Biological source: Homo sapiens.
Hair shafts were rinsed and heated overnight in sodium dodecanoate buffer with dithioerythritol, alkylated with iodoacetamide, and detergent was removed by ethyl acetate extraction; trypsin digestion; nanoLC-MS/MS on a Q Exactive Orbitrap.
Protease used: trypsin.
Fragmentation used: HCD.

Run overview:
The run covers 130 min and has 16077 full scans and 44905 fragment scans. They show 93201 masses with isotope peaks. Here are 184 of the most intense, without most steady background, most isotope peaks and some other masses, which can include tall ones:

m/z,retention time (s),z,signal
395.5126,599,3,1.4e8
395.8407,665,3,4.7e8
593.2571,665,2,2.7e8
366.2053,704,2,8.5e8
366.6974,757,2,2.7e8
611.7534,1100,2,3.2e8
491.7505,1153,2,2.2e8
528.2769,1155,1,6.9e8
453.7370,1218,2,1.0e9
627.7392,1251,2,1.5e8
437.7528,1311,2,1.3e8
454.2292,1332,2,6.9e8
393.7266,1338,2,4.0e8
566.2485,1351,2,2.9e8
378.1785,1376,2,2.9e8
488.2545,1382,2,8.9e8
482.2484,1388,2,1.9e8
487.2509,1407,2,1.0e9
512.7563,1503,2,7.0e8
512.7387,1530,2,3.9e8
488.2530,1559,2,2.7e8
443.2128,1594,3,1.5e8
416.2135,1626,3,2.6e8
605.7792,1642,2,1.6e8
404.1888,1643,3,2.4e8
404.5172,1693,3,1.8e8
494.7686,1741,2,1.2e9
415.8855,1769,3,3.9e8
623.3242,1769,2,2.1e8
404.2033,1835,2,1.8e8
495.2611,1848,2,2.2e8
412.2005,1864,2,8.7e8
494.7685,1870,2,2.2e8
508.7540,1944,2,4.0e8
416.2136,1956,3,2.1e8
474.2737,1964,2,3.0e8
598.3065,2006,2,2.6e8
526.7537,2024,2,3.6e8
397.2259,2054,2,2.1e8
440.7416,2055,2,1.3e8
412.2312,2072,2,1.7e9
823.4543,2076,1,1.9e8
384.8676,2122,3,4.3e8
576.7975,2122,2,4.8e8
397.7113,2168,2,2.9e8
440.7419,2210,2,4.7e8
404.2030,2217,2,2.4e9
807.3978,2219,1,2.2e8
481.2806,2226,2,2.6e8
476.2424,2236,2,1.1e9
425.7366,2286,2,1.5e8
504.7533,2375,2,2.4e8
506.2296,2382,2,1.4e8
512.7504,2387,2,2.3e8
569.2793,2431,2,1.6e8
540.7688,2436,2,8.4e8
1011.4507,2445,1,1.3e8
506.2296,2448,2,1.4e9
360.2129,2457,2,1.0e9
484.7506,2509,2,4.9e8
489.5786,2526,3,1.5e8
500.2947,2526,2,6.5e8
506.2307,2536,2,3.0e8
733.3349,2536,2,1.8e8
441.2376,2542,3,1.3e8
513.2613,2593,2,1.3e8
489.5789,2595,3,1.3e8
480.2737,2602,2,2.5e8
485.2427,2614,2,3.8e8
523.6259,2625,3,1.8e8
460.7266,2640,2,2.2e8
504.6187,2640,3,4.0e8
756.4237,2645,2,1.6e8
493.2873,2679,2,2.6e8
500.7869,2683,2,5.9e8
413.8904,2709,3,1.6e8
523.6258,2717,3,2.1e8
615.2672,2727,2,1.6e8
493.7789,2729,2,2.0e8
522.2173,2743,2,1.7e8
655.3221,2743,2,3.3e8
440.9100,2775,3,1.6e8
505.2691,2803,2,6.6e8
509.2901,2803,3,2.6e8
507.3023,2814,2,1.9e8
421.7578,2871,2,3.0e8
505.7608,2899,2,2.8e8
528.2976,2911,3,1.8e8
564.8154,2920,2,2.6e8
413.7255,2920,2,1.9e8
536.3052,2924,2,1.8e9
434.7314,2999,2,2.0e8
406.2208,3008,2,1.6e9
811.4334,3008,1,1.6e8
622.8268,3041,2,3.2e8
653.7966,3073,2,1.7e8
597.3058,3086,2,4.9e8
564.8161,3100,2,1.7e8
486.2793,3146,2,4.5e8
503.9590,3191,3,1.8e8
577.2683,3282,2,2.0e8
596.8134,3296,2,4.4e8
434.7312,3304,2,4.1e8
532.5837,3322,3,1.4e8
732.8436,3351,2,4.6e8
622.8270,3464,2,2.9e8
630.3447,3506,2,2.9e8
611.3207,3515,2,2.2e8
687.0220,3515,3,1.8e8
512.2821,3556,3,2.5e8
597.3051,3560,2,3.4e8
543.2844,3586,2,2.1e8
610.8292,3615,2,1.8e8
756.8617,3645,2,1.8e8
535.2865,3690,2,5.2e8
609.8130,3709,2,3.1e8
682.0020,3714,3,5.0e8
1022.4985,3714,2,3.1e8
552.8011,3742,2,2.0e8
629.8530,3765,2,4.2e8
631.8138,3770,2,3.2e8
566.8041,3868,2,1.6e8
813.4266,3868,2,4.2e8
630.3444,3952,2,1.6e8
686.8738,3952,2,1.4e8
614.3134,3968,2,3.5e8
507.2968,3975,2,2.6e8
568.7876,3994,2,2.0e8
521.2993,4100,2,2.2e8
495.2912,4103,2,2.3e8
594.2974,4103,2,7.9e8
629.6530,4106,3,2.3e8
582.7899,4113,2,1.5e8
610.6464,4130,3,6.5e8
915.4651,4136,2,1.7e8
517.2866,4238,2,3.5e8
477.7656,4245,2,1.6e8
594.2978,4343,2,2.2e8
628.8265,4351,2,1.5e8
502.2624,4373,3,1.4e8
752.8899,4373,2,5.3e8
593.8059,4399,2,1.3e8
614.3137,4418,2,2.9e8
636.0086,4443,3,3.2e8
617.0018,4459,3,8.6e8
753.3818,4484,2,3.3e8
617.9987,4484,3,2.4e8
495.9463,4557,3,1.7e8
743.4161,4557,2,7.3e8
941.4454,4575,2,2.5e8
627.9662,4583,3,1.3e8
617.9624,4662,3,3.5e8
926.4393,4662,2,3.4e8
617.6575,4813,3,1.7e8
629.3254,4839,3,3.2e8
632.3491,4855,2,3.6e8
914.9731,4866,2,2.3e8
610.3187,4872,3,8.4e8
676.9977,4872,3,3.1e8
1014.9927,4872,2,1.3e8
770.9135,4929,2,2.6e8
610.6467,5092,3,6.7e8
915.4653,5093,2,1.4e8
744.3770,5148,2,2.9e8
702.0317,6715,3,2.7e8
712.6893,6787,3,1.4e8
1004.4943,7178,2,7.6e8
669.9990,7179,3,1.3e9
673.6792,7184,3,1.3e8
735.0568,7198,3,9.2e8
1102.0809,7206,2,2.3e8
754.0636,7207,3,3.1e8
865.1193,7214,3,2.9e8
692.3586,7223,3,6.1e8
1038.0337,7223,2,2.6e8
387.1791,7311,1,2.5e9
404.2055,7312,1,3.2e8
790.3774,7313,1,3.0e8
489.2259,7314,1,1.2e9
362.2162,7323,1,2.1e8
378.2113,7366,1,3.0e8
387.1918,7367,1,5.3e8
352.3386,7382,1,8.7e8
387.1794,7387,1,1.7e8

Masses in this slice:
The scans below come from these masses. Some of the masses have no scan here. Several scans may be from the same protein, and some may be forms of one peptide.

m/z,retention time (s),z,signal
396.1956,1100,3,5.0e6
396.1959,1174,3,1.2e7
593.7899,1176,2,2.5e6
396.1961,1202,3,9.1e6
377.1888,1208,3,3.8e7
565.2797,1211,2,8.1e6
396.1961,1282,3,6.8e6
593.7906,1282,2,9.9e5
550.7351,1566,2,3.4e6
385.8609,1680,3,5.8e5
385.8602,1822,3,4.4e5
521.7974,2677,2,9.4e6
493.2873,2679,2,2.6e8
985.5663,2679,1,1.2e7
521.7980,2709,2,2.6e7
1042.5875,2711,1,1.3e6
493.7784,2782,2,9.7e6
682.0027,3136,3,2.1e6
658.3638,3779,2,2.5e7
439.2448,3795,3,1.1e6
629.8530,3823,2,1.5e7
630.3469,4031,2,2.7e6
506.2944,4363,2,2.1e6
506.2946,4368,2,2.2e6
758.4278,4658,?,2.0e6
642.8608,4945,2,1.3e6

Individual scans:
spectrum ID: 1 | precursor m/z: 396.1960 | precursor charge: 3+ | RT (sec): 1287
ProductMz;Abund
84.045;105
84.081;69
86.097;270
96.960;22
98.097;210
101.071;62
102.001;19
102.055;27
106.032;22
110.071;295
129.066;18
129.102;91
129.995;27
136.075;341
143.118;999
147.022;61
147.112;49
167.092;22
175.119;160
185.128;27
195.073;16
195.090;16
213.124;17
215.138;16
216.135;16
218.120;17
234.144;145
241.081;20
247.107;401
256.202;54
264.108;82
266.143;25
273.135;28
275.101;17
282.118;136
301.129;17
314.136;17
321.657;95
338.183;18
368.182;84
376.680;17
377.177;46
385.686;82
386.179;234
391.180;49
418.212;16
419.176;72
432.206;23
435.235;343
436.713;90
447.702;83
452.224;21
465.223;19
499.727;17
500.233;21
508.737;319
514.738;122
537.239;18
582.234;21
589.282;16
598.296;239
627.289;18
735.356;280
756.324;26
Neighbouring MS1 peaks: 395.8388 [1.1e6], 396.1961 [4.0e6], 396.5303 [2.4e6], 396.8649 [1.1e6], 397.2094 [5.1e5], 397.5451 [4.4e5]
Peptide call: (+57.02)-ISGHHYPYR (prob. 75%)
Source protein: V-set and immunoglobulin domain-containing protein 8 (VSIG8, P0DPA2), if the peptide is right
Fragment annotation:
- y1, 175.119
- y2, 338.183
- y3, 435.235
- y3^2, 218.120
- y4, 598.296
- y5, 735.356
- y5^2, 368.182
- y6^2, 436.713
- y7^2, 465.223
- y8^2, 508.737
- b4, 452.224
- b5, 589.282
- b6^2, 376.680
- y3-NH3, 418.212
- y8-H2O^2, 499.727
- a1, 143.118
- internal SGH-H2O, 264.108
- internal HY-CO, 273.135
- internal SGH, 282.118
- internal HY, 301.129
- internal SGHH, 419.176
- imm L/I, 86.097
- imm H, 110.071
- imm Y, 136.075
- y8-H2O^2 isotope, 500.233

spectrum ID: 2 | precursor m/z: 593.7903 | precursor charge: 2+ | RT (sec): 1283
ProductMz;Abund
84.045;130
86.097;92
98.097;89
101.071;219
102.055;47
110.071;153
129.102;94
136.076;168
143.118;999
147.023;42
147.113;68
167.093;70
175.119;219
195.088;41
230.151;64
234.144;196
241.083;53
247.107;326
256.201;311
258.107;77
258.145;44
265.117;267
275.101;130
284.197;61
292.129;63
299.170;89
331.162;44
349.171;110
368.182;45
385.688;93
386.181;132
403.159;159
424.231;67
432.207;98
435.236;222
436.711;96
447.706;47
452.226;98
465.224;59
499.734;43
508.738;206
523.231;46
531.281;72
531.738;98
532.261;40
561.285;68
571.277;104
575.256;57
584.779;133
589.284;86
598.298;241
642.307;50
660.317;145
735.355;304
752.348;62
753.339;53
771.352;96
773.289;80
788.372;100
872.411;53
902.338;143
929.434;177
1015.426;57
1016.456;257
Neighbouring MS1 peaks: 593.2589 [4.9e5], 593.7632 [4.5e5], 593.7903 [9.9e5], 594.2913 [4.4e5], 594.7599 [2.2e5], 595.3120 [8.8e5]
Peptide call: (+57.02)-ISGHHYPYR (prob. 85%)
Source protein: V-set and immunoglobulin domain-containing protein 8 (VSIG8, P0DPA2)
Fragment annotation:
- y1, 175.119
- y3, 435.236
- y4, 598.298
- y5, 735.355
- y5^2, 368.182
- y6, 872.411
- y6^2, 436.711
- y7, 929.434
- y7^2, 465.224
- y8, 1016.456
- y8^2, 508.738
- b2, 258.145
- b4, 452.226
- b5, 589.284
- b6, 752.348
- y8-H2O^2, 499.734
- b5-H2O, 571.277
- a1, 143.118
- a2, 230.151
- a4, 424.231
- a5, 561.285
- precursor-H2O^2, 584.779
- internal GH-CO, 167.093
- internal GH, 195.088
- imm L/I, 86.097
- imm H, 110.071
- imm Y, 136.076

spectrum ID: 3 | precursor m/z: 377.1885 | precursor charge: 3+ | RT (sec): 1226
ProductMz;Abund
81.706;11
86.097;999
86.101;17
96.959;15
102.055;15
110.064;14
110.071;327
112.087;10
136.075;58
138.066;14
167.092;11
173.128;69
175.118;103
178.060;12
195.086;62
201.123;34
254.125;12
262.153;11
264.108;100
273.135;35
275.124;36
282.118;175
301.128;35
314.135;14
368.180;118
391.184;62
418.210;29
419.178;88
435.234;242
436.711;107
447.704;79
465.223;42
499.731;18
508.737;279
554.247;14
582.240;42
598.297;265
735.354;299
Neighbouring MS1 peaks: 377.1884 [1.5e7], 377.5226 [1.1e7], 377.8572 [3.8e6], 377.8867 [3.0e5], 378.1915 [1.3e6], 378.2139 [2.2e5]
Relative to scan 2, the neutral mass is about 57.02 Da lighter. The peaks in common include that scan's y1, y3, y4, y5, y5^2, y6^2, y7^2 and y8^2. Shifted by that mass: scan 2's b2 to 201.123.
Peptide call: ISGHHYPYR (prob. 99%)
Source protein: V-set and immunoglobulin domain-containing protein 8 (VSIG8, P0DPA2)
Fragment annotation:
- y1, 175.118
- y3, 435.234
- y4, 598.297
- y5, 735.354
- y5^2, 368.180
- y6^2, 436.711
- y7^2, 465.223
- y8^2, 508.737
- b2, 201.123
- y3-NH3, 418.210
- y8-H2O^2, 499.731
- a2, 173.128
- internal GH-CO, 167.092
- internal GH, 195.086
- internal SGH-H2O, 264.108
- internal HY-CO, 273.135
- internal HH, 275.124
- internal SGH, 282.118
- internal HY, 301.128
- internal SGHH, 419.178
- imm L/I, 86.097
- imm H, 110.071
- imm R-NH3, 112.087
- imm Y, 136.075

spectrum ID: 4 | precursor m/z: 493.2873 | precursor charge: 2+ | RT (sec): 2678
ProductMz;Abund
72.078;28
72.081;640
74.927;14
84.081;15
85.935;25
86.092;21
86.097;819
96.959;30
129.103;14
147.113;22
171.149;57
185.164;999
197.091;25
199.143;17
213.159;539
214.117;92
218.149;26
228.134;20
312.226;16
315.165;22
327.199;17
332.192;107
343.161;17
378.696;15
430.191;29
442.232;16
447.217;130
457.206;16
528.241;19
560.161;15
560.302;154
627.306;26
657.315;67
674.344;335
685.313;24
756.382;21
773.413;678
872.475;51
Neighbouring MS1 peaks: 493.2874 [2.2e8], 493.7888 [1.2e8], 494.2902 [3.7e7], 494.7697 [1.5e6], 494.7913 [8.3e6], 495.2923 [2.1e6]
Peptide call: LVVNIDNAK (prob. 99%)
Source protein: Keratin, type I cuticular Ha4 (KRT34, O76011) (or a close relative)
Fragment annotation:
- y1, 147.113
- y2, 218.149
- y3, 332.192
- y4, 447.217
- y5, 560.302
- y6, 674.344
- y7, 773.413
- y8, 872.475
- b2, 213.159
- b3, 312.226
- y1-H2O, 129.103
- y3-NH3, 315.165
- y4-NH3, 430.191
- y6-NH3, 657.315
- y7-NH3, 756.382
- y7-NH3^2, 378.696
- a2, 185.164
- internal VV-CO, 171.149
- internal VV, 199.143
- internal VN, 214.117
- internal NI, 228.134
- internal VNI, 327.199
- internal NID, 343.161
- imm V, 72.081
- imm K-NH3, 84.081
- imm L/I, 86.097

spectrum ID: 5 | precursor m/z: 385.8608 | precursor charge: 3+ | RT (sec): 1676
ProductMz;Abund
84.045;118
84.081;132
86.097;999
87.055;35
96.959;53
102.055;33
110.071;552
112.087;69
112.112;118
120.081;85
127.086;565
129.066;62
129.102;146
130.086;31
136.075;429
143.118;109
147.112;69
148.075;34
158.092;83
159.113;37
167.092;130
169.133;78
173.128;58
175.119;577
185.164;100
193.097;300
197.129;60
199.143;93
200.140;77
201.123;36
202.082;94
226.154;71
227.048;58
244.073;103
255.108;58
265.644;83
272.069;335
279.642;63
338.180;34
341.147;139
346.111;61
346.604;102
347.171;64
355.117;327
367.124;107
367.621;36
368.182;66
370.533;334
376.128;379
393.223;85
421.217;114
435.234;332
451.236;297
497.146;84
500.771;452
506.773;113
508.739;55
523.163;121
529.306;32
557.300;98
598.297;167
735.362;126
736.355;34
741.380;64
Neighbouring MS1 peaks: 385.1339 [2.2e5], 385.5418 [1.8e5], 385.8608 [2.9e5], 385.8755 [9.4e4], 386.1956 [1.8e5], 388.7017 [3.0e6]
Relative to scan 3, this peptide measures about 26.02 Da heavier. Shared peaks include scan 3's y1, y3, y4, y5, y5^2 and y8^2.
Peptide call: (+26.02)-ISGHHYPYR (prob. 85%)
Source protein: V-set and immunoglobulin domain-containing protein 8 (VSIG8, P0DPA2)
Fragment annotation:
- y1, 175.119
- y2, 338.180
- y3, 435.234
- y4, 598.297
- y5, 735.362
- y5^2, 368.182
- y8^2, 508.739
- b4, 421.217
- b5^2, 279.642
- y1-NH3, 158.092
- a1, 112.112
- a2, 199.143
- a4, 393.223
- imm L/I, 86.097
- imm H, 110.071
- imm R-NH3, 112.087
- imm Y, 136.075

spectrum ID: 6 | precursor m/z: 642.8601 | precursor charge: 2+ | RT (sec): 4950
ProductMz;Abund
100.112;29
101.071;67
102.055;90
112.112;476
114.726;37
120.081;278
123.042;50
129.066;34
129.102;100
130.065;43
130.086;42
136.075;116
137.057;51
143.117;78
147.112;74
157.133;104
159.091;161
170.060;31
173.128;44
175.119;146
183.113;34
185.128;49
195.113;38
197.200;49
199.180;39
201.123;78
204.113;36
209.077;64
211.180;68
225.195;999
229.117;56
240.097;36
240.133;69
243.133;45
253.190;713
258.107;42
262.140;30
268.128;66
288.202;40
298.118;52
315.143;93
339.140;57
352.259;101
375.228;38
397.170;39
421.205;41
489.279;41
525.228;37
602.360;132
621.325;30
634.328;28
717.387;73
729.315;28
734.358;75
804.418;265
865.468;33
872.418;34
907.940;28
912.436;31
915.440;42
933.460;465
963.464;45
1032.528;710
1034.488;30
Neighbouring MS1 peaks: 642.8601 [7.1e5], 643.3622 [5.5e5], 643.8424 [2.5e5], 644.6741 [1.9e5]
Peptide call: (+26.02)-LLVESDINSIR (prob. 80%)
Source protein: Keratin, type I cuticular Ha4 (KRT34, O76011) (or a close relative), if the peptide is right
Fragment annotation:
- y1, 175.119
- y2, 288.202
- y4, 489.279
- y5, 602.360
- y6, 717.387
- y7, 804.418
- y8, 933.460
- y9, 1032.528
- b2, 253.190
- b3, 352.259
- a1, 112.112
- a2, 225.195
- internal SI-CO, 173.128
- internal SI-H2O, 183.113
- internal SI, 201.123
- internal VE, 229.117
- imm E, 102.055

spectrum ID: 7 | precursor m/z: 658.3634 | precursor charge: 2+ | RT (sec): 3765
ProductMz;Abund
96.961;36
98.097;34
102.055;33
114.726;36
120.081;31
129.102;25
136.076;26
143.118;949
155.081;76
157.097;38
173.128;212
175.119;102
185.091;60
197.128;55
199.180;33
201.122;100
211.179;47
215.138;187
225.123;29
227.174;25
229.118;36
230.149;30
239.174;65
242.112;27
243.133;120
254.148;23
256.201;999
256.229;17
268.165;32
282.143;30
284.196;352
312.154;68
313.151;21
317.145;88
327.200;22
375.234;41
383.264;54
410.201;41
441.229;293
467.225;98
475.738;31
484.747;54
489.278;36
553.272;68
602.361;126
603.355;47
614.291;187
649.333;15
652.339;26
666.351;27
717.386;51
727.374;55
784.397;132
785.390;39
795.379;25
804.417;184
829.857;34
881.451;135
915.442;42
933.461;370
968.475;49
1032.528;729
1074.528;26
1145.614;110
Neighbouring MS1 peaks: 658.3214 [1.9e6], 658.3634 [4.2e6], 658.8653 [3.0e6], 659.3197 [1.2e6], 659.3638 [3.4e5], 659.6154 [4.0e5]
Peptide call: (+57.02)-LLVESDINSIR (prob. 80%)
Source protein: Keratin, type I cuticular Ha4 (KRT34, O76011) (or a close relative), if the peptide is right
Fragment annotation:
- y1, 175.119
- y3, 375.234
- y4, 489.278
- y5, 602.361
- y6, 717.386
- y7, 804.417
- y8, 933.461
- y9, 1032.528
- y10, 1145.614
- b2, 284.196
- b3, 383.264
- y8-H2O, 915.442
- a1, 143.118
- a2, 256.201
- internal SI-CO, 173.128
- internal SI, 201.122
- internal VE, 229.118
- imm E, 102.055

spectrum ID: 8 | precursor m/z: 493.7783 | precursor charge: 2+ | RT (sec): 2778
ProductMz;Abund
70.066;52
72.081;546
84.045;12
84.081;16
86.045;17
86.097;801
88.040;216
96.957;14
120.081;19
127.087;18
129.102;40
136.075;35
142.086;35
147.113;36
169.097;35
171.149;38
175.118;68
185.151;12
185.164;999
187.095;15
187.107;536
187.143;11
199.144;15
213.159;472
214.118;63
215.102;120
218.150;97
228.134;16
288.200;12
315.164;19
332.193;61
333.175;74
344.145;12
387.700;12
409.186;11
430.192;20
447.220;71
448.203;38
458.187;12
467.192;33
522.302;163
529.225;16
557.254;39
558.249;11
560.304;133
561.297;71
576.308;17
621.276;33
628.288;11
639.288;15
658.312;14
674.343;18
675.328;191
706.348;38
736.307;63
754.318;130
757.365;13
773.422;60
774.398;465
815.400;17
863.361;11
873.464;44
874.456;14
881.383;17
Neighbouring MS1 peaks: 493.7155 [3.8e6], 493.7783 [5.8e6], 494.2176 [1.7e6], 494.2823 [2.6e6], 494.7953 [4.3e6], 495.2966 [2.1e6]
Against scan 4, the neutral mass is about 0.98 Da heavier. Recurring here: that scan's b2, y1, y2, y3, y4 and y5. Moved by the same mass: that scan's y6 to 675.328, y7 to 774.398, y8 to 873.464.
Peptide call: LVVN(+0.98)IDNAK (prob. 95%)
Source protein: Keratin, type I cuticular Ha4 (KRT34, O76011) (or a close relative)
Fragment annotation:
- y1, 147.113
- y2, 218.150
- y3, 332.193
- y4, 447.220
- y5, 560.304
- y6, 675.328
- y7, 774.398
- y7^2, 387.700
- y8, 873.464
- b2, 213.159
- y1-H2O, 129.102
- y3-NH3, 315.164
- y4-NH3, 430.192
- y7-NH3, 757.365
- a2, 185.164
- internal VV-CO, 171.149
- internal VN(+0.98)-CO, 187.107
- internal VV, 199.144
- internal VN(+0.98), 215.102
- internal N(+0.98)ID, 344.145
- internal N(+0.98)IDN, 458.187
- imm V, 72.081
- imm K-NH3, 84.081
- imm L/I, 86.097
- imm D, 88.040

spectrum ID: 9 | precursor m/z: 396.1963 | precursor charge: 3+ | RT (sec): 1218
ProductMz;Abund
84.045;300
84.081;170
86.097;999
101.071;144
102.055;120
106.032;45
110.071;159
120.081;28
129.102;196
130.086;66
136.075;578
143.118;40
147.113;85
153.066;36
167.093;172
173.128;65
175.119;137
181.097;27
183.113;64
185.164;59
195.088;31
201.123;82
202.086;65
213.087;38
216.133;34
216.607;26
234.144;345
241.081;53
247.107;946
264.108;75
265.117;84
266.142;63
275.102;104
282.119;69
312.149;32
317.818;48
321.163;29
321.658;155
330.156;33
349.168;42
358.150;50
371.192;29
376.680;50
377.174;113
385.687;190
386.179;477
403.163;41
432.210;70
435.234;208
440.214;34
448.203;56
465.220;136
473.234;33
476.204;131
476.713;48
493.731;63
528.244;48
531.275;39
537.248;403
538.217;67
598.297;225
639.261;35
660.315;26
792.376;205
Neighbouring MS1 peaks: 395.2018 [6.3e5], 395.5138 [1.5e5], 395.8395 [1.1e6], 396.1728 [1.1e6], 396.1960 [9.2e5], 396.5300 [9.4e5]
The same neutral mass as scan 2, at another charge. A modification may sit on another residue here, which would move the fragments between the two sites. Shared peaks include that scan's y1, y3 and y4.
Peptide call: ISGHH(+57.02)YPYR (prob. 75%)
Source protein: V-set and immunoglobulin domain-containing protein 8 (VSIG8, P0DPA2), if the peptide is right
Fragment annotation:
- y1, 175.119
- y3, 435.234
- y4, 598.297
- y5, 792.376
- y6^2, 465.220
- y7^2, 493.731
- y8^2, 537.248
- b2, 201.123
- b6^2, 376.680
- y8-H2O^2, 528.244
- b2-H2O, 183.113
- a2, 173.128
- internal SGH-H2O, 264.108
- internal SGH, 282.119
- imm L/I, 86.097
- imm H, 110.071
- imm Y, 136.075

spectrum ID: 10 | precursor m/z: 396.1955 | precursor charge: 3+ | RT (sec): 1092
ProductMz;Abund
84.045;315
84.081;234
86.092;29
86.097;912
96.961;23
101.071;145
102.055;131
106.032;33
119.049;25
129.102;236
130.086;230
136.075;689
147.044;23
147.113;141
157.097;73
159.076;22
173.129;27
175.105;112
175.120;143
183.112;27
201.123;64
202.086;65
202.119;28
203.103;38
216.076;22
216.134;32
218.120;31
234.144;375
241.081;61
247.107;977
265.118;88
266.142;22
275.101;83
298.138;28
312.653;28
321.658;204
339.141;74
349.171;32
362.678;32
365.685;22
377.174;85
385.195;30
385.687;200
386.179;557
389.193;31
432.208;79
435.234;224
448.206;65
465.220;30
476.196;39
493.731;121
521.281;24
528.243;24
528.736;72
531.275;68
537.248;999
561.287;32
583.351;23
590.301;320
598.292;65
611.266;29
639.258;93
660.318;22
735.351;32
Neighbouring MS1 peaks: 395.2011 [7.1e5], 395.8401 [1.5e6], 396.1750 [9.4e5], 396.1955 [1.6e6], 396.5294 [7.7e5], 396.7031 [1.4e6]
The same neutral mass as scan 2, at another charge, but 3 min earlier. A modification may sit on another residue here, which would move the fragments between the two sites. Shared peaks include that scan's y1, y3, y4 and y5.
Peptide call: ISGH(+57.02)HYPYR (prob. 65%); alternatively ISGHH(+57.02)YPYR (prob. 10%)
Source protein: V-set and immunoglobulin domain-containing protein 8 (VSIG8, P0DPA2), if the peptide is right
Fragment annotation (top candidate):
- y1, 175.120
- y3, 435.234
- y3^2, 218.120
- y4, 598.292
- y5, 735.351
- y6^2, 465.220
- y7^2, 493.731
- y8^2, 537.248
- b2, 201.123
- y8-H2O^2, 528.243
- y8-NH3^2, 528.736
- b2-H2O, 183.112
- a2, 173.129
- internal SGH(+57.02), 339.141
- internal SGH(+57.02)H, 476.196
- imm L/I, 86.097
- imm Y, 136.075

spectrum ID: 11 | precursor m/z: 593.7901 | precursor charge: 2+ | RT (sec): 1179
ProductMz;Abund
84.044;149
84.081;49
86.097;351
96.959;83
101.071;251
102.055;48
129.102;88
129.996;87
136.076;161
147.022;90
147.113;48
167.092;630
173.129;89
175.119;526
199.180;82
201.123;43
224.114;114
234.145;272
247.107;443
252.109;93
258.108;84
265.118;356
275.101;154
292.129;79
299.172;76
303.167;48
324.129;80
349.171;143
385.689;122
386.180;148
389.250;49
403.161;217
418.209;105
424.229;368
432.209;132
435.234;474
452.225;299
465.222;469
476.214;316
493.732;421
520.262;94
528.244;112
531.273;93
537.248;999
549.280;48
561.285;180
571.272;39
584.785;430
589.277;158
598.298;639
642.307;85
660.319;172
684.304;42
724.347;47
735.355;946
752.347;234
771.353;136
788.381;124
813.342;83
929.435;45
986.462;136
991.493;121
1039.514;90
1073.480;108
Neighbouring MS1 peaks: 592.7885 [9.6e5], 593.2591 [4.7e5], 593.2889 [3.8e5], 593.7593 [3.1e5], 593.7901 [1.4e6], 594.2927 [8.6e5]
The same precursor as scan 2, but 2 min earlier. A modification may sit on another residue here, which would move the fragments between the two sites. Shared peaks include scan 2's b4, b5, b6, y1, y3, y4 and y5.
Peptide call: ISGH(+57.02)HYPYR (prob. 90%)
Source protein: V-set and immunoglobulin domain-containing protein 8 (VSIG8, P0DPA2)
Fragment annotation:
- y1, 175.119
- y3, 435.234
- y4, 598.298
- y5, 735.355
- y6, 929.435
- y6^2, 465.222
- y7, 986.462
- y7^2, 493.732
- y8, 1073.480
- y8^2, 537.248
- b2, 201.123
- b4, 452.225
- b5, 589.277
- b6, 752.347
- y3-NH3, 418.209
- y8-H2O^2, 528.244
- b5-H2O, 571.272
- a2, 173.129
- a4, 424.229
- a5, 561.285
- a6, 724.347
- precursor-H2O^2, 584.785
- internal GH(+57.02)-CO, 224.114
- internal GH(+57.02), 252.109
- imm L/I, 86.097
- imm Y, 136.076

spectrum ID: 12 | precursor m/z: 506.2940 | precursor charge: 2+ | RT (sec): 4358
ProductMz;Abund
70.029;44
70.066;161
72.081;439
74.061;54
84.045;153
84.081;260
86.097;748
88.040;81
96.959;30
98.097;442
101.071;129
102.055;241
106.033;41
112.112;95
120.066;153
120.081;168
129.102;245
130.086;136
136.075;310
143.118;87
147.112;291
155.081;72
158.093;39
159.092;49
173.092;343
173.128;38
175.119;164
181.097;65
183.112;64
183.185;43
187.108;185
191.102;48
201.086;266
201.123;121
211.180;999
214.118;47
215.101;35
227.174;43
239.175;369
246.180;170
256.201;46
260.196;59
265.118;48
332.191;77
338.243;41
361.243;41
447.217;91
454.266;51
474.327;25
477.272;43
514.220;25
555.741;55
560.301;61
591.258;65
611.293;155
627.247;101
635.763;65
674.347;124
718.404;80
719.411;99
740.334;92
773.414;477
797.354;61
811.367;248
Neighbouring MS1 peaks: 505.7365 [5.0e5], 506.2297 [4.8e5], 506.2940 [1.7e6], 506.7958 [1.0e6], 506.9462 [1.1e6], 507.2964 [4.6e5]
Compared with scan 4, the neutral mass is about 26.01 Da heavier. Recurring here: scan 4's y1, y3, y4, y5, y6 and y7. Shifted by that mass: scan 4's b2 to 239.175, b3 to 338.243.
Peptide call: (+26.02)-LVVNIDNAK (prob. 85%)
Source protein: Keratin, type I cuticular Ha4 (KRT34, O76011) (or a close relative)
Fragment annotation:
- y1, 147.112
- y3, 332.191
- y4, 447.217
- y5, 560.301
- y6, 674.347
- y7, 773.414
- b2, 239.175
- b3, 338.243
- y1-H2O, 129.102
- y1-NH3, 130.086
- y2-NH3, 201.123
- a1, 112.112
- a2, 211.180
- internal VN, 214.118
- imm V, 72.081
- imm K-NH3, 84.081
- imm L/I, 86.097
- imm D, 88.040

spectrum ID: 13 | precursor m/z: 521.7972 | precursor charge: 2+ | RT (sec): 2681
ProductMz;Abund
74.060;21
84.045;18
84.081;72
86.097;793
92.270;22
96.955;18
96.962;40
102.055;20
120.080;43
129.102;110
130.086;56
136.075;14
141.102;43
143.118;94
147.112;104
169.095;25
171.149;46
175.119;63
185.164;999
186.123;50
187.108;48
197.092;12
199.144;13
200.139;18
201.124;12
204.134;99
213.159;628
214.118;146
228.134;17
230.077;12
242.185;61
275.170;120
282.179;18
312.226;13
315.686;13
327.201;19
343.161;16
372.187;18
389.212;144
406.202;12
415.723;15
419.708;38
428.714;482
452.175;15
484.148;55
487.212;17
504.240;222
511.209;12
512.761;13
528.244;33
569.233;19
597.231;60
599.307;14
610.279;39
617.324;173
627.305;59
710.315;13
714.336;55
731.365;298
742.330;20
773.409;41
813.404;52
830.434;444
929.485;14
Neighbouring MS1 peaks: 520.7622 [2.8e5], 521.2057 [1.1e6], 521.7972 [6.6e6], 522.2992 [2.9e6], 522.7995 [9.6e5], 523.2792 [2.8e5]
Peptide call: unidentified

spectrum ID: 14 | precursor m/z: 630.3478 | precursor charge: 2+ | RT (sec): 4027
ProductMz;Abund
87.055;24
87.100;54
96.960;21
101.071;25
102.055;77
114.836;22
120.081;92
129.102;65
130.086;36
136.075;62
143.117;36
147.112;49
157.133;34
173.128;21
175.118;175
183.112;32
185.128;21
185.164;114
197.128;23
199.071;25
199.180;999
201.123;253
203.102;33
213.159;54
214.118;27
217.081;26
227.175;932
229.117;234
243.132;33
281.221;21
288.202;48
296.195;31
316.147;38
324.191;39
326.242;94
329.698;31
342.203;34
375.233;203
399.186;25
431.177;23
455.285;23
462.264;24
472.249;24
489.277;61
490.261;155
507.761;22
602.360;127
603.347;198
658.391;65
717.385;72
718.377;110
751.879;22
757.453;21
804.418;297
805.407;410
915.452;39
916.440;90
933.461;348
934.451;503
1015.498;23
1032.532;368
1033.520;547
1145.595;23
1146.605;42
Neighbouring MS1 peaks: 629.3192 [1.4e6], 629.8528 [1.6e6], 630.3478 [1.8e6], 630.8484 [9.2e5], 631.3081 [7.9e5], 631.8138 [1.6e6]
Peptide call: LLVESDIN(+0.98)SIR (prob. 80%); alternatively LLVESDINSIR at M+1 (prob. 15%)
Source protein: Keratin, type I cuticular Ha4 (KRT34, O76011) (or a close relative)
Fragment annotation (top candidate):
- y1, 175.118
- y2, 288.202
- y3, 375.233
- y4, 490.261
- y5, 603.347
- y6, 718.377
- y7, 805.407
- y8, 934.451
- y9, 1033.520
- y10, 1146.605
- b2, 227.175
- b3, 326.242
- b4, 455.285
- y4-H2O, 472.249
- y8-H2O, 916.440
- y9-H2O, 1015.498
- a2, 199.180
- internal SI-CO, 173.128
- internal SI-H2O, 183.112
- internal LV-CO, 185.164
- internal ES-H2O, 199.071
- internal SI, 201.123
- internal LV, 213.159
- internal ES, 217.081
- internal VE, 229.117
- internal VES, 316.147
- internal LVE-H2O, 324.191
- internal LVE, 342.203
- internal VESD, 431.177
- imm E, 102.055

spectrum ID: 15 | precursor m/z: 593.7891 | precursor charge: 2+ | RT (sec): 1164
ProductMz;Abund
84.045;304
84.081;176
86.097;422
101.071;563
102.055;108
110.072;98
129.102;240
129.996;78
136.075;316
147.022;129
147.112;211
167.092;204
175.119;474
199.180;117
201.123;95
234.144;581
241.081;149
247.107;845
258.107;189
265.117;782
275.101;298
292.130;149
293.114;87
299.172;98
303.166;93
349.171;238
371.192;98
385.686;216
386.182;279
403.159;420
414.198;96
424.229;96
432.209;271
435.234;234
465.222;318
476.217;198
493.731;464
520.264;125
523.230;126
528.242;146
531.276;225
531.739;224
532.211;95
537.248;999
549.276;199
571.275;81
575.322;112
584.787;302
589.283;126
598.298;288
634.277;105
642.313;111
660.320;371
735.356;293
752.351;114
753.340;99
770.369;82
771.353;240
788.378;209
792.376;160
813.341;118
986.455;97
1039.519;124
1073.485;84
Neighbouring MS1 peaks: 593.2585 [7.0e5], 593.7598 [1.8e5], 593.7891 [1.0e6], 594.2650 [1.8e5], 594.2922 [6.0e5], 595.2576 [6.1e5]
Peptide call: ISGH(+57.02)HYPYR (prob. 45%); alternatively ISGHH(+57.02)YPYR (prob. 30%)
Source protein: V-set and immunoglobulin domain-containing protein 8 (VSIG8, P0DPA2), if the peptide is right
Fragment annotation (top candidate):
- y1, 175.119
- y3, 435.234
- y4, 598.298
- y5, 735.356
- y6^2, 465.222
- y7, 986.455
- y7^2, 493.731
- y8, 1073.485
- y8^2, 537.248
- b2, 201.123
- b5, 589.283
- b6, 752.351
- y8-H2O^2, 528.242
- b5-H2O, 571.275
- precursor-H2O^2, 584.787
- imm L/I, 86.097
- imm H, 110.072
- imm Y, 136.075

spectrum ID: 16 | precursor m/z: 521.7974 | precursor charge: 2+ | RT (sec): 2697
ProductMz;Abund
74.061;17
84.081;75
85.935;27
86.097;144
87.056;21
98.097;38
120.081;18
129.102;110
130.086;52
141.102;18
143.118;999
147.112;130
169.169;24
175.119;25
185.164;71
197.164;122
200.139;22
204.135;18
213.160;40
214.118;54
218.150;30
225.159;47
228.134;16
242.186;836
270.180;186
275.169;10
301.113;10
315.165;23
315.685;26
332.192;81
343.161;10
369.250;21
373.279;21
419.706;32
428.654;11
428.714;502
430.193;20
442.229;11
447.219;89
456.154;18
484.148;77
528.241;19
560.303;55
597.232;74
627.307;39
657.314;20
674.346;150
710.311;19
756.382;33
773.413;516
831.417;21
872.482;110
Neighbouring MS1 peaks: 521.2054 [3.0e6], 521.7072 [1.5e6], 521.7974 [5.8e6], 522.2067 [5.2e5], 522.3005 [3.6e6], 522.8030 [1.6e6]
Against scan 4, this peptide measures about 57.02 Da heavier. The peaks in common include that scan's y1, y2, y3, y4, y5, y6, y7 and y8. Shifted by that mass: scan 4's b2 to 270.180, b3 to 369.250.
Peptide call: (+57.02)-LVVNIDNAK (prob. 85%)
Source protein: Keratin, type I cuticular Ha4 (KRT34, O76011) (or a close relative)
Fragment annotation:
- y1, 147.112
- y2, 218.150
- y3, 332.192
- y4, 447.219
- y5, 560.303
- y6, 674.346
- y7, 773.413
- y8, 872.482
- b2, 270.180
- b3, 369.250
- y1-H2O, 129.102
- y1-NH3, 130.086
- y2-H2O, 200.139
- y3-NH3, 315.165
- y4-NH3, 430.193
- y6-NH3, 657.314
- y7-NH3, 756.382
- a1, 143.118
- a2, 242.186
- internal VN, 214.118
- internal NI, 228.134
- internal DNA, 301.113
- internal NID, 343.161
- internal VNID, 442.229
- imm K-NH3, 84.081
- imm L/I, 86.097
- imm N, 87.056

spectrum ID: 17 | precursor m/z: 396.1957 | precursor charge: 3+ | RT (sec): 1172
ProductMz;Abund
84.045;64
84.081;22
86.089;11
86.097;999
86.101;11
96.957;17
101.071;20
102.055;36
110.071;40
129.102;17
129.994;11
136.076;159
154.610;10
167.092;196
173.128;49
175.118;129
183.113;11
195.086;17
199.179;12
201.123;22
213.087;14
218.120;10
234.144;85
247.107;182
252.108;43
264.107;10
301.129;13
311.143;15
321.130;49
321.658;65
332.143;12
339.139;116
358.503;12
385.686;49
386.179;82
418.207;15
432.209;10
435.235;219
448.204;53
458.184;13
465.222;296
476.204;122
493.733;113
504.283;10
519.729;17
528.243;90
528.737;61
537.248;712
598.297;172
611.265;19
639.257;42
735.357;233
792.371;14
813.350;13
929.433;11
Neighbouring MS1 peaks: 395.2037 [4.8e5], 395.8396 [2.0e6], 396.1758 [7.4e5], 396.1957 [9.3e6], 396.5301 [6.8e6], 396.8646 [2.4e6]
Same neutral mass as scan 11, at another charge and at about the same time. Recurring here: that scan's y1, y3, y4, y5, y6, y6^2, y7^2 and y8^2.
Peptide call: ISGH(+57.02)HYPYR (prob. 65%); alternatively ISGHH(+57.02)YPYR (prob. 10%)
Source protein: V-set and immunoglobulin domain-containing protein 8 (VSIG8, P0DPA2), if the peptide is right
Fragment annotation (top candidate):
- y1, 175.118
- y3, 435.235
- y3^2, 218.120
- y4, 598.297
- y5, 735.357
- y6, 929.433
- y6^2, 465.222
- y7^2, 493.733
- y8^2, 537.248
- y8^3, 358.503
- b2, 201.123
- y3-NH3, 418.207
- y8-H2O^2, 528.243
- y8-NH3^2, 528.737
- b2-H2O, 183.113
- a2, 173.128
- internal GH(+57.02), 252.108
- internal HY, 301.129
- internal SGH(+57.02)-H2O, 321.130
- internal SGH(+57.02), 339.139
- imm L/I, 86.097
- imm H, 110.071
- imm Y, 136.076

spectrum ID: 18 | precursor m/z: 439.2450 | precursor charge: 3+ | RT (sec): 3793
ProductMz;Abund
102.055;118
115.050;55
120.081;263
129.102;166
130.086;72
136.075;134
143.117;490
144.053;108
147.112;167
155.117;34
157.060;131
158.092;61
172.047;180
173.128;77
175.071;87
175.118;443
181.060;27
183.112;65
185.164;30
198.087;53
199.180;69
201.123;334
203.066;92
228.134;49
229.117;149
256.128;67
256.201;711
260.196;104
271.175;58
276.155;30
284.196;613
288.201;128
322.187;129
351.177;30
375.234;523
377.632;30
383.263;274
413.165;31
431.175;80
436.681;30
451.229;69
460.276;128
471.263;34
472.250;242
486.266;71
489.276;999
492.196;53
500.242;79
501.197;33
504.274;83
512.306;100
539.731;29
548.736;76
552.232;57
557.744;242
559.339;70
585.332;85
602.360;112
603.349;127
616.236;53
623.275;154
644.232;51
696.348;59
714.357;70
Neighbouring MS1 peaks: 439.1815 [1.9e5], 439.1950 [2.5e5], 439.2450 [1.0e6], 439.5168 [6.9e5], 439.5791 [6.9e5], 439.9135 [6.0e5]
Peptide call: (+57.02)-LLVESDINSIR (prob. 75%)
Source protein: Keratin, type I cuticular Ha4 (KRT34, O76011) (or a close relative), if the peptide is right
Fragment annotation:
- y1, 175.118
- y2, 288.201
- y3, 375.234
- y4, 489.276
- y5, 602.360
- b2, 284.196
- b3, 383.263
- b4, 512.306
- y1-NH3, 158.092
- y2-NH3, 271.175
- y4-H2O, 471.263
- y4-NH3, 472.250
- y5-NH3, 585.332
- b6-H2O, 696.348
- a1, 143.117
- a2, 256.201
- internal SI-CO, 173.128
- internal SD-CO, 175.071
- internal SI-H2O, 183.112
- internal SI, 201.123
- internal SD, 203.066
- internal IN, 228.134
- internal VE, 229.117
- internal VESD, 431.175
- imm E, 102.055

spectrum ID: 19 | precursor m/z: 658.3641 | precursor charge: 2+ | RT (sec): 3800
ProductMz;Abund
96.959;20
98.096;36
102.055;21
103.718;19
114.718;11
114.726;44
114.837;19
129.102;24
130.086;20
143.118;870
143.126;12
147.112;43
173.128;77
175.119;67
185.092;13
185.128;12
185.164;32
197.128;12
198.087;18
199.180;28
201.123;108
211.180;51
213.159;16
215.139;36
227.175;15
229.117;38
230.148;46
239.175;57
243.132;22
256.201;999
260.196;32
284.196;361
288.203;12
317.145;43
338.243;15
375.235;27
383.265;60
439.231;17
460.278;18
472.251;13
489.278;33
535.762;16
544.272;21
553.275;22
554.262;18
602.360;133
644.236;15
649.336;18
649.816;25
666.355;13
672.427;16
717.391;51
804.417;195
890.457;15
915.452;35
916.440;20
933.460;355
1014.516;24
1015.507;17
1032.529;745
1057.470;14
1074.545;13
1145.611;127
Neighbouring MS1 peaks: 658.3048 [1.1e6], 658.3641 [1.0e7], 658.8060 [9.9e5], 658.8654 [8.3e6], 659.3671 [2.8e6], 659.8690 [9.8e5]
Peptide call: (+57.02)-LLVESDINSIR (prob. 80%)
Source protein: Keratin, type I cuticular Ha4 (KRT34, O76011) (or a close relative), if the peptide is right
Fragment annotation:
- y1, 175.119
- y2, 288.203
- y3, 375.235
- y4, 489.278
- y5, 602.360
- y6, 717.391
- y7, 804.417
- y8, 933.460
- y9, 1032.529
- y10, 1145.611
- b2, 284.196
- b3, 383.265
- y4-NH3, 472.251
- y8-H2O, 915.452
- y8-NH3, 916.440
- y9-H2O, 1014.516
- y9-NH3, 1015.507
- a1, 143.118
- a2, 256.201
- internal SI-CO, 173.128
- internal LV-CO, 185.164
- internal SI, 201.123
- internal LV, 213.159
- internal VE, 229.117
- imm E, 102.055

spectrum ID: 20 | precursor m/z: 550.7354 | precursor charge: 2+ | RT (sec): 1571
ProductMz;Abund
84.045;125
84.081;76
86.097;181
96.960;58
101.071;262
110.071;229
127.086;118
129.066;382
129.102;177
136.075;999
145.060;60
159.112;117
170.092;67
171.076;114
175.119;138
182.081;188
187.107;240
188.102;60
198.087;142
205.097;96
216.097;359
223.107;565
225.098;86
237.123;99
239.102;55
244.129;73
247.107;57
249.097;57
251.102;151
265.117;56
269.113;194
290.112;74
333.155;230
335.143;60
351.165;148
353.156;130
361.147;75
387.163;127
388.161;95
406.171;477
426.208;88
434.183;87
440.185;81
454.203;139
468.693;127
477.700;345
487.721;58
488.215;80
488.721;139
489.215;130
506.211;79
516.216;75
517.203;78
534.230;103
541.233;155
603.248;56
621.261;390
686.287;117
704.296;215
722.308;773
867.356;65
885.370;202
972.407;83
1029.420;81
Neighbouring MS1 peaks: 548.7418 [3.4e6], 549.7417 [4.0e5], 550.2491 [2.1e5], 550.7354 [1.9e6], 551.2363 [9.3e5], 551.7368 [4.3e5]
Peptide call: AGSYTSQHSY (prob. 99%)
Source protein: V-set and immunoglobulin domain-containing protein 8 (VSIG8, P0DPA2)
Fragment annotation:
- y1, 182.081
- y2, 269.113
- y3, 406.171
- y4, 534.230
- y5, 621.261
- y6, 722.308
- y7, 885.370
- y8, 972.407
- y9, 1029.420
- b2, 129.066
- b3, 216.097
- y2-H2O, 251.102
- y3-H2O, 388.161
- y4-H2O, 516.216
- y4-NH3, 517.203
- y5-H2O, 603.248
- y6-H2O, 704.296
- y7-H2O, 867.356
- y7-H2O^2, 434.183
- y8-H2O^2, 477.700
- y9-H2O^2, 506.211
- b3-H2O, 198.087
- b4-H2O, 361.147
- a2, 101.071
- a3, 188.102
- internal GS, 145.060
- internal HS, 225.098
- internal YT-CO, 237.123
- internal YT-H2O, 247.107
- internal YT, 265.117
- internal SQH-H2O, 335.143
- internal SQH, 353.156
- internal SQHS, 440.185
- internal TSQH, 454.203
- imm Q-NH3, 84.045
- imm H, 110.071
- imm Y, 136.075

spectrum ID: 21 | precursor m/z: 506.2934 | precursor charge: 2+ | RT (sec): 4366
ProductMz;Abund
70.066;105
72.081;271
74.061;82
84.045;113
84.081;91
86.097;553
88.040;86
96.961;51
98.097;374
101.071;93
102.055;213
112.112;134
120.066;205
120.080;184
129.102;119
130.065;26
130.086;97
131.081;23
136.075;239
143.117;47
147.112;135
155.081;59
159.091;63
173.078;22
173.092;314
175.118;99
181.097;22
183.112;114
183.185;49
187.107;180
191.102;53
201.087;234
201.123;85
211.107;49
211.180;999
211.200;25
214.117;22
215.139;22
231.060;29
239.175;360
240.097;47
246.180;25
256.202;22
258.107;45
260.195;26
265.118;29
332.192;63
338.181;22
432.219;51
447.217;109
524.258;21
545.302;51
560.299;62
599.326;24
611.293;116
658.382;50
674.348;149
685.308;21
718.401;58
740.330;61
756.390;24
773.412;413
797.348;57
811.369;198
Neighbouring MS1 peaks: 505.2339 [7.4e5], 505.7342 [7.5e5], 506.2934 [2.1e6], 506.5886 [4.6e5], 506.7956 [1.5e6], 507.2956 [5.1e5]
The same precursor as scan 12 and at about the same time. Shared peaks include that scan's b2, y1, y3, y4, y5, y6 and y7.
Peptide call: (+26.02)-LVVNIDNAK (prob. 75%)
Source protein: Keratin, type I cuticular Ha4 (KRT34, O76011) (or a close relative), if the peptide is right
Fragment annotation:
- y1, 147.112
- y3, 332.192
- y4, 447.217
- y5, 560.299
- y6, 674.348
- y7, 773.412
- b2, 239.175
- y1-H2O, 129.102
- y1-NH3, 130.086
- y2-NH3, 201.123
- y7-NH3, 756.390
- a1, 112.112
- a2, 211.180
- internal VN, 214.117
- imm V, 72.081
- imm K-NH3, 84.081
- imm L/I, 86.097
- imm D, 88.040

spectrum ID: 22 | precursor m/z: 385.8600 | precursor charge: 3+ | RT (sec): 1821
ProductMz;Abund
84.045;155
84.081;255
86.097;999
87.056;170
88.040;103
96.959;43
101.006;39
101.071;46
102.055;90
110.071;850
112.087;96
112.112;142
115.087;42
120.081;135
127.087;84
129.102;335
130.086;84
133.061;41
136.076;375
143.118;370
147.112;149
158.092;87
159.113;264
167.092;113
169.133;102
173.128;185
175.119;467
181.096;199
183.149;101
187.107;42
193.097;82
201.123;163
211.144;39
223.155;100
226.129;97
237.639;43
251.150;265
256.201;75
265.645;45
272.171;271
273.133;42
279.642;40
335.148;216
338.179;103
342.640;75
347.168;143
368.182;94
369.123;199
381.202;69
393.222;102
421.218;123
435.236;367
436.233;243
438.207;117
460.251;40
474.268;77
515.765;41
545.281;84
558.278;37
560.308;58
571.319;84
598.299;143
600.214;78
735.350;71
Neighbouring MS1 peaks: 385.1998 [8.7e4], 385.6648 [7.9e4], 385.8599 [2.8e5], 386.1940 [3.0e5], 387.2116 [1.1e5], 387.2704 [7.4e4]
Same precursor as scan 5, but 2 min later. Recurring here: that scan's b4, b5^2, y1, y2, y3, y4, y5 and y5^2.
Peptide call: (+26.02)-ISGHHYPYR (prob. 85%)
Source protein: V-set and immunoglobulin domain-containing protein 8 (VSIG8, P0DPA2)
Fragment annotation:
- y1, 175.119
- y2, 338.179
- y3, 435.236
- y4, 598.299
- y5, 735.350
- y5^2, 368.182
- b4, 421.218
- b5, 558.278
- b5^2, 279.642
- y1-NH3, 158.092
- a1, 112.112
- a4, 393.222
- imm L/I, 86.097
- imm H, 110.071
- imm R-NH3, 112.087
- imm Y, 136.076

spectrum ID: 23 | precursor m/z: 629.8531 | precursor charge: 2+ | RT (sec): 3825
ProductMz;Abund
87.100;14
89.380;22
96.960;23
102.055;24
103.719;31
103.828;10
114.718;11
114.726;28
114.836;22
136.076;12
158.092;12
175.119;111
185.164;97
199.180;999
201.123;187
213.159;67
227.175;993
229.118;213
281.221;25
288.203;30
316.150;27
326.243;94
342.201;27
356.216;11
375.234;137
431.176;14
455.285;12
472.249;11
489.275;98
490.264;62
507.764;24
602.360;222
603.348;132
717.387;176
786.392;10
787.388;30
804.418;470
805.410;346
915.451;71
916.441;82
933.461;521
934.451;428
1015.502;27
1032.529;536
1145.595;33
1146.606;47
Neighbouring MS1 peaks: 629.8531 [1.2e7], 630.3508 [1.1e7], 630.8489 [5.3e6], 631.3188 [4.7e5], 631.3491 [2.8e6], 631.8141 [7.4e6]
Peptide call: LLVESDINSIR (prob. 99%)
Source protein: Keratin, type I cuticular Ha4 (KRT34, O76011) (or a close relative)
Fragment annotation:
- y1, 175.119
- y2, 288.203
- y3, 375.234
- y4, 489.275
- y5, 602.360
- y6, 717.387
- y7, 804.418
- y8, 933.461
- y9, 1032.529
- b2, 227.175
- b3, 326.243
- b4, 455.285
- y1-NH3, 158.092
- y4-NH3, 472.249
- y7-NH3, 787.388
- y8-H2O, 915.451
- y8-NH3, 916.441
- y9-NH3, 1015.502
- y9-H2O^2, 507.764
- a2, 199.180
- internal LV-CO, 185.164
- internal SI, 201.123
- internal LV, 213.159
- internal VE, 229.118
- internal VES, 316.150
- internal LVE, 342.201
- internal VESD, 431.176
- imm E, 102.055

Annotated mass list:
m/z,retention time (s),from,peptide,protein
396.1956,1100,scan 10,ISGH(+57.02)HYPYR (uncertain),"VSIG8, if the peptide is right"
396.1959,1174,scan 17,ISGH(+57.02)HYPYR (uncertain),"VSIG8, if the peptide is right"
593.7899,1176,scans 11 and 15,ISGH(+57.02)HYPYR,VSIG8
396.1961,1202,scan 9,ISGHH(+57.02)YPYR (uncertain),"VSIG8, if the peptide is right"
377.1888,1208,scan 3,ISGHHYPYR,VSIG8
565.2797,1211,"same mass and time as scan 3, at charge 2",ISGHHYPYR,VSIG8
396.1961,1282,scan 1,(+57.02)-ISGHHYPYR (uncertain),"VSIG8, if the peptide is right"
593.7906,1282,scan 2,(+57.02)-ISGHHYPYR,VSIG8
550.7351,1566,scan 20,AGSYTSQHSY,VSIG8
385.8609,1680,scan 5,(+26.02)-ISGHHYPYR,VSIG8
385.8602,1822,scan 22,(+26.02)-ISGHHYPYR,VSIG8
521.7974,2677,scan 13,no label,-
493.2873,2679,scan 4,LVVNIDNAK,KRT34 (or a close relative)
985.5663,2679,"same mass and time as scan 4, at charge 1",LVVNIDNAK,KRT34 (or a close relative)
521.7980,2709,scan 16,(+57.02)-LVVNIDNAK,KRT34 (or a close relative)
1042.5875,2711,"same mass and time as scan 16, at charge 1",(+57.02)-LVVNIDNAK,KRT34 (or a close relative)
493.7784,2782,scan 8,LVVN(+0.98)IDNAK,KRT34 (or a close relative)
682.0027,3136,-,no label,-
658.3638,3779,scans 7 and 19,(+57.02)-LLVESDINSIR (uncertain),"KRT34 (or a close relative), if the peptide is right"
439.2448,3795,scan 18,(+57.02)-LLVESDINSIR (uncertain),"KRT34 (or a close relative), if the peptide is right"
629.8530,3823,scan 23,LLVESDINSIR,KRT34 (or a close relative)
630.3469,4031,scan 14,LLVESDIN(+0.98)SIR (uncertain),KRT34 (or a close relative)
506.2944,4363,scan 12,(+26.02)-LVVNIDNAK,KRT34 (or a close relative)
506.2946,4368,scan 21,(+26.02)-LVVNIDNAK (uncertain),"KRT34 (or a close relative), if the peptide is right"
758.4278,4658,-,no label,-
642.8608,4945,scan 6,(+26.02)-LLVESDINSIR (uncertain),"KRT34 (or a close relative), if the peptide is right"

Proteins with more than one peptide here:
- Scans 2, 3, 5, 11, 20 and 22: 2 peptides of V-set and immunoglobulin domain-containing protein 8 (VSIG8, P0DPA2). These scans cover residues 183-201 of its 414 residues. Scans 1, 9, 10, 15 and 17 may belong here too.
- Scans 4, 8, 12, 14, 16 and 23: 2 peptides of Keratin, type I cuticular Ha4 (KRT34, O76011). These scans cover residues 127-135 and 153-163 of its 394 residues. Scans 6, 7, 18, 19 and 21 may belong here too.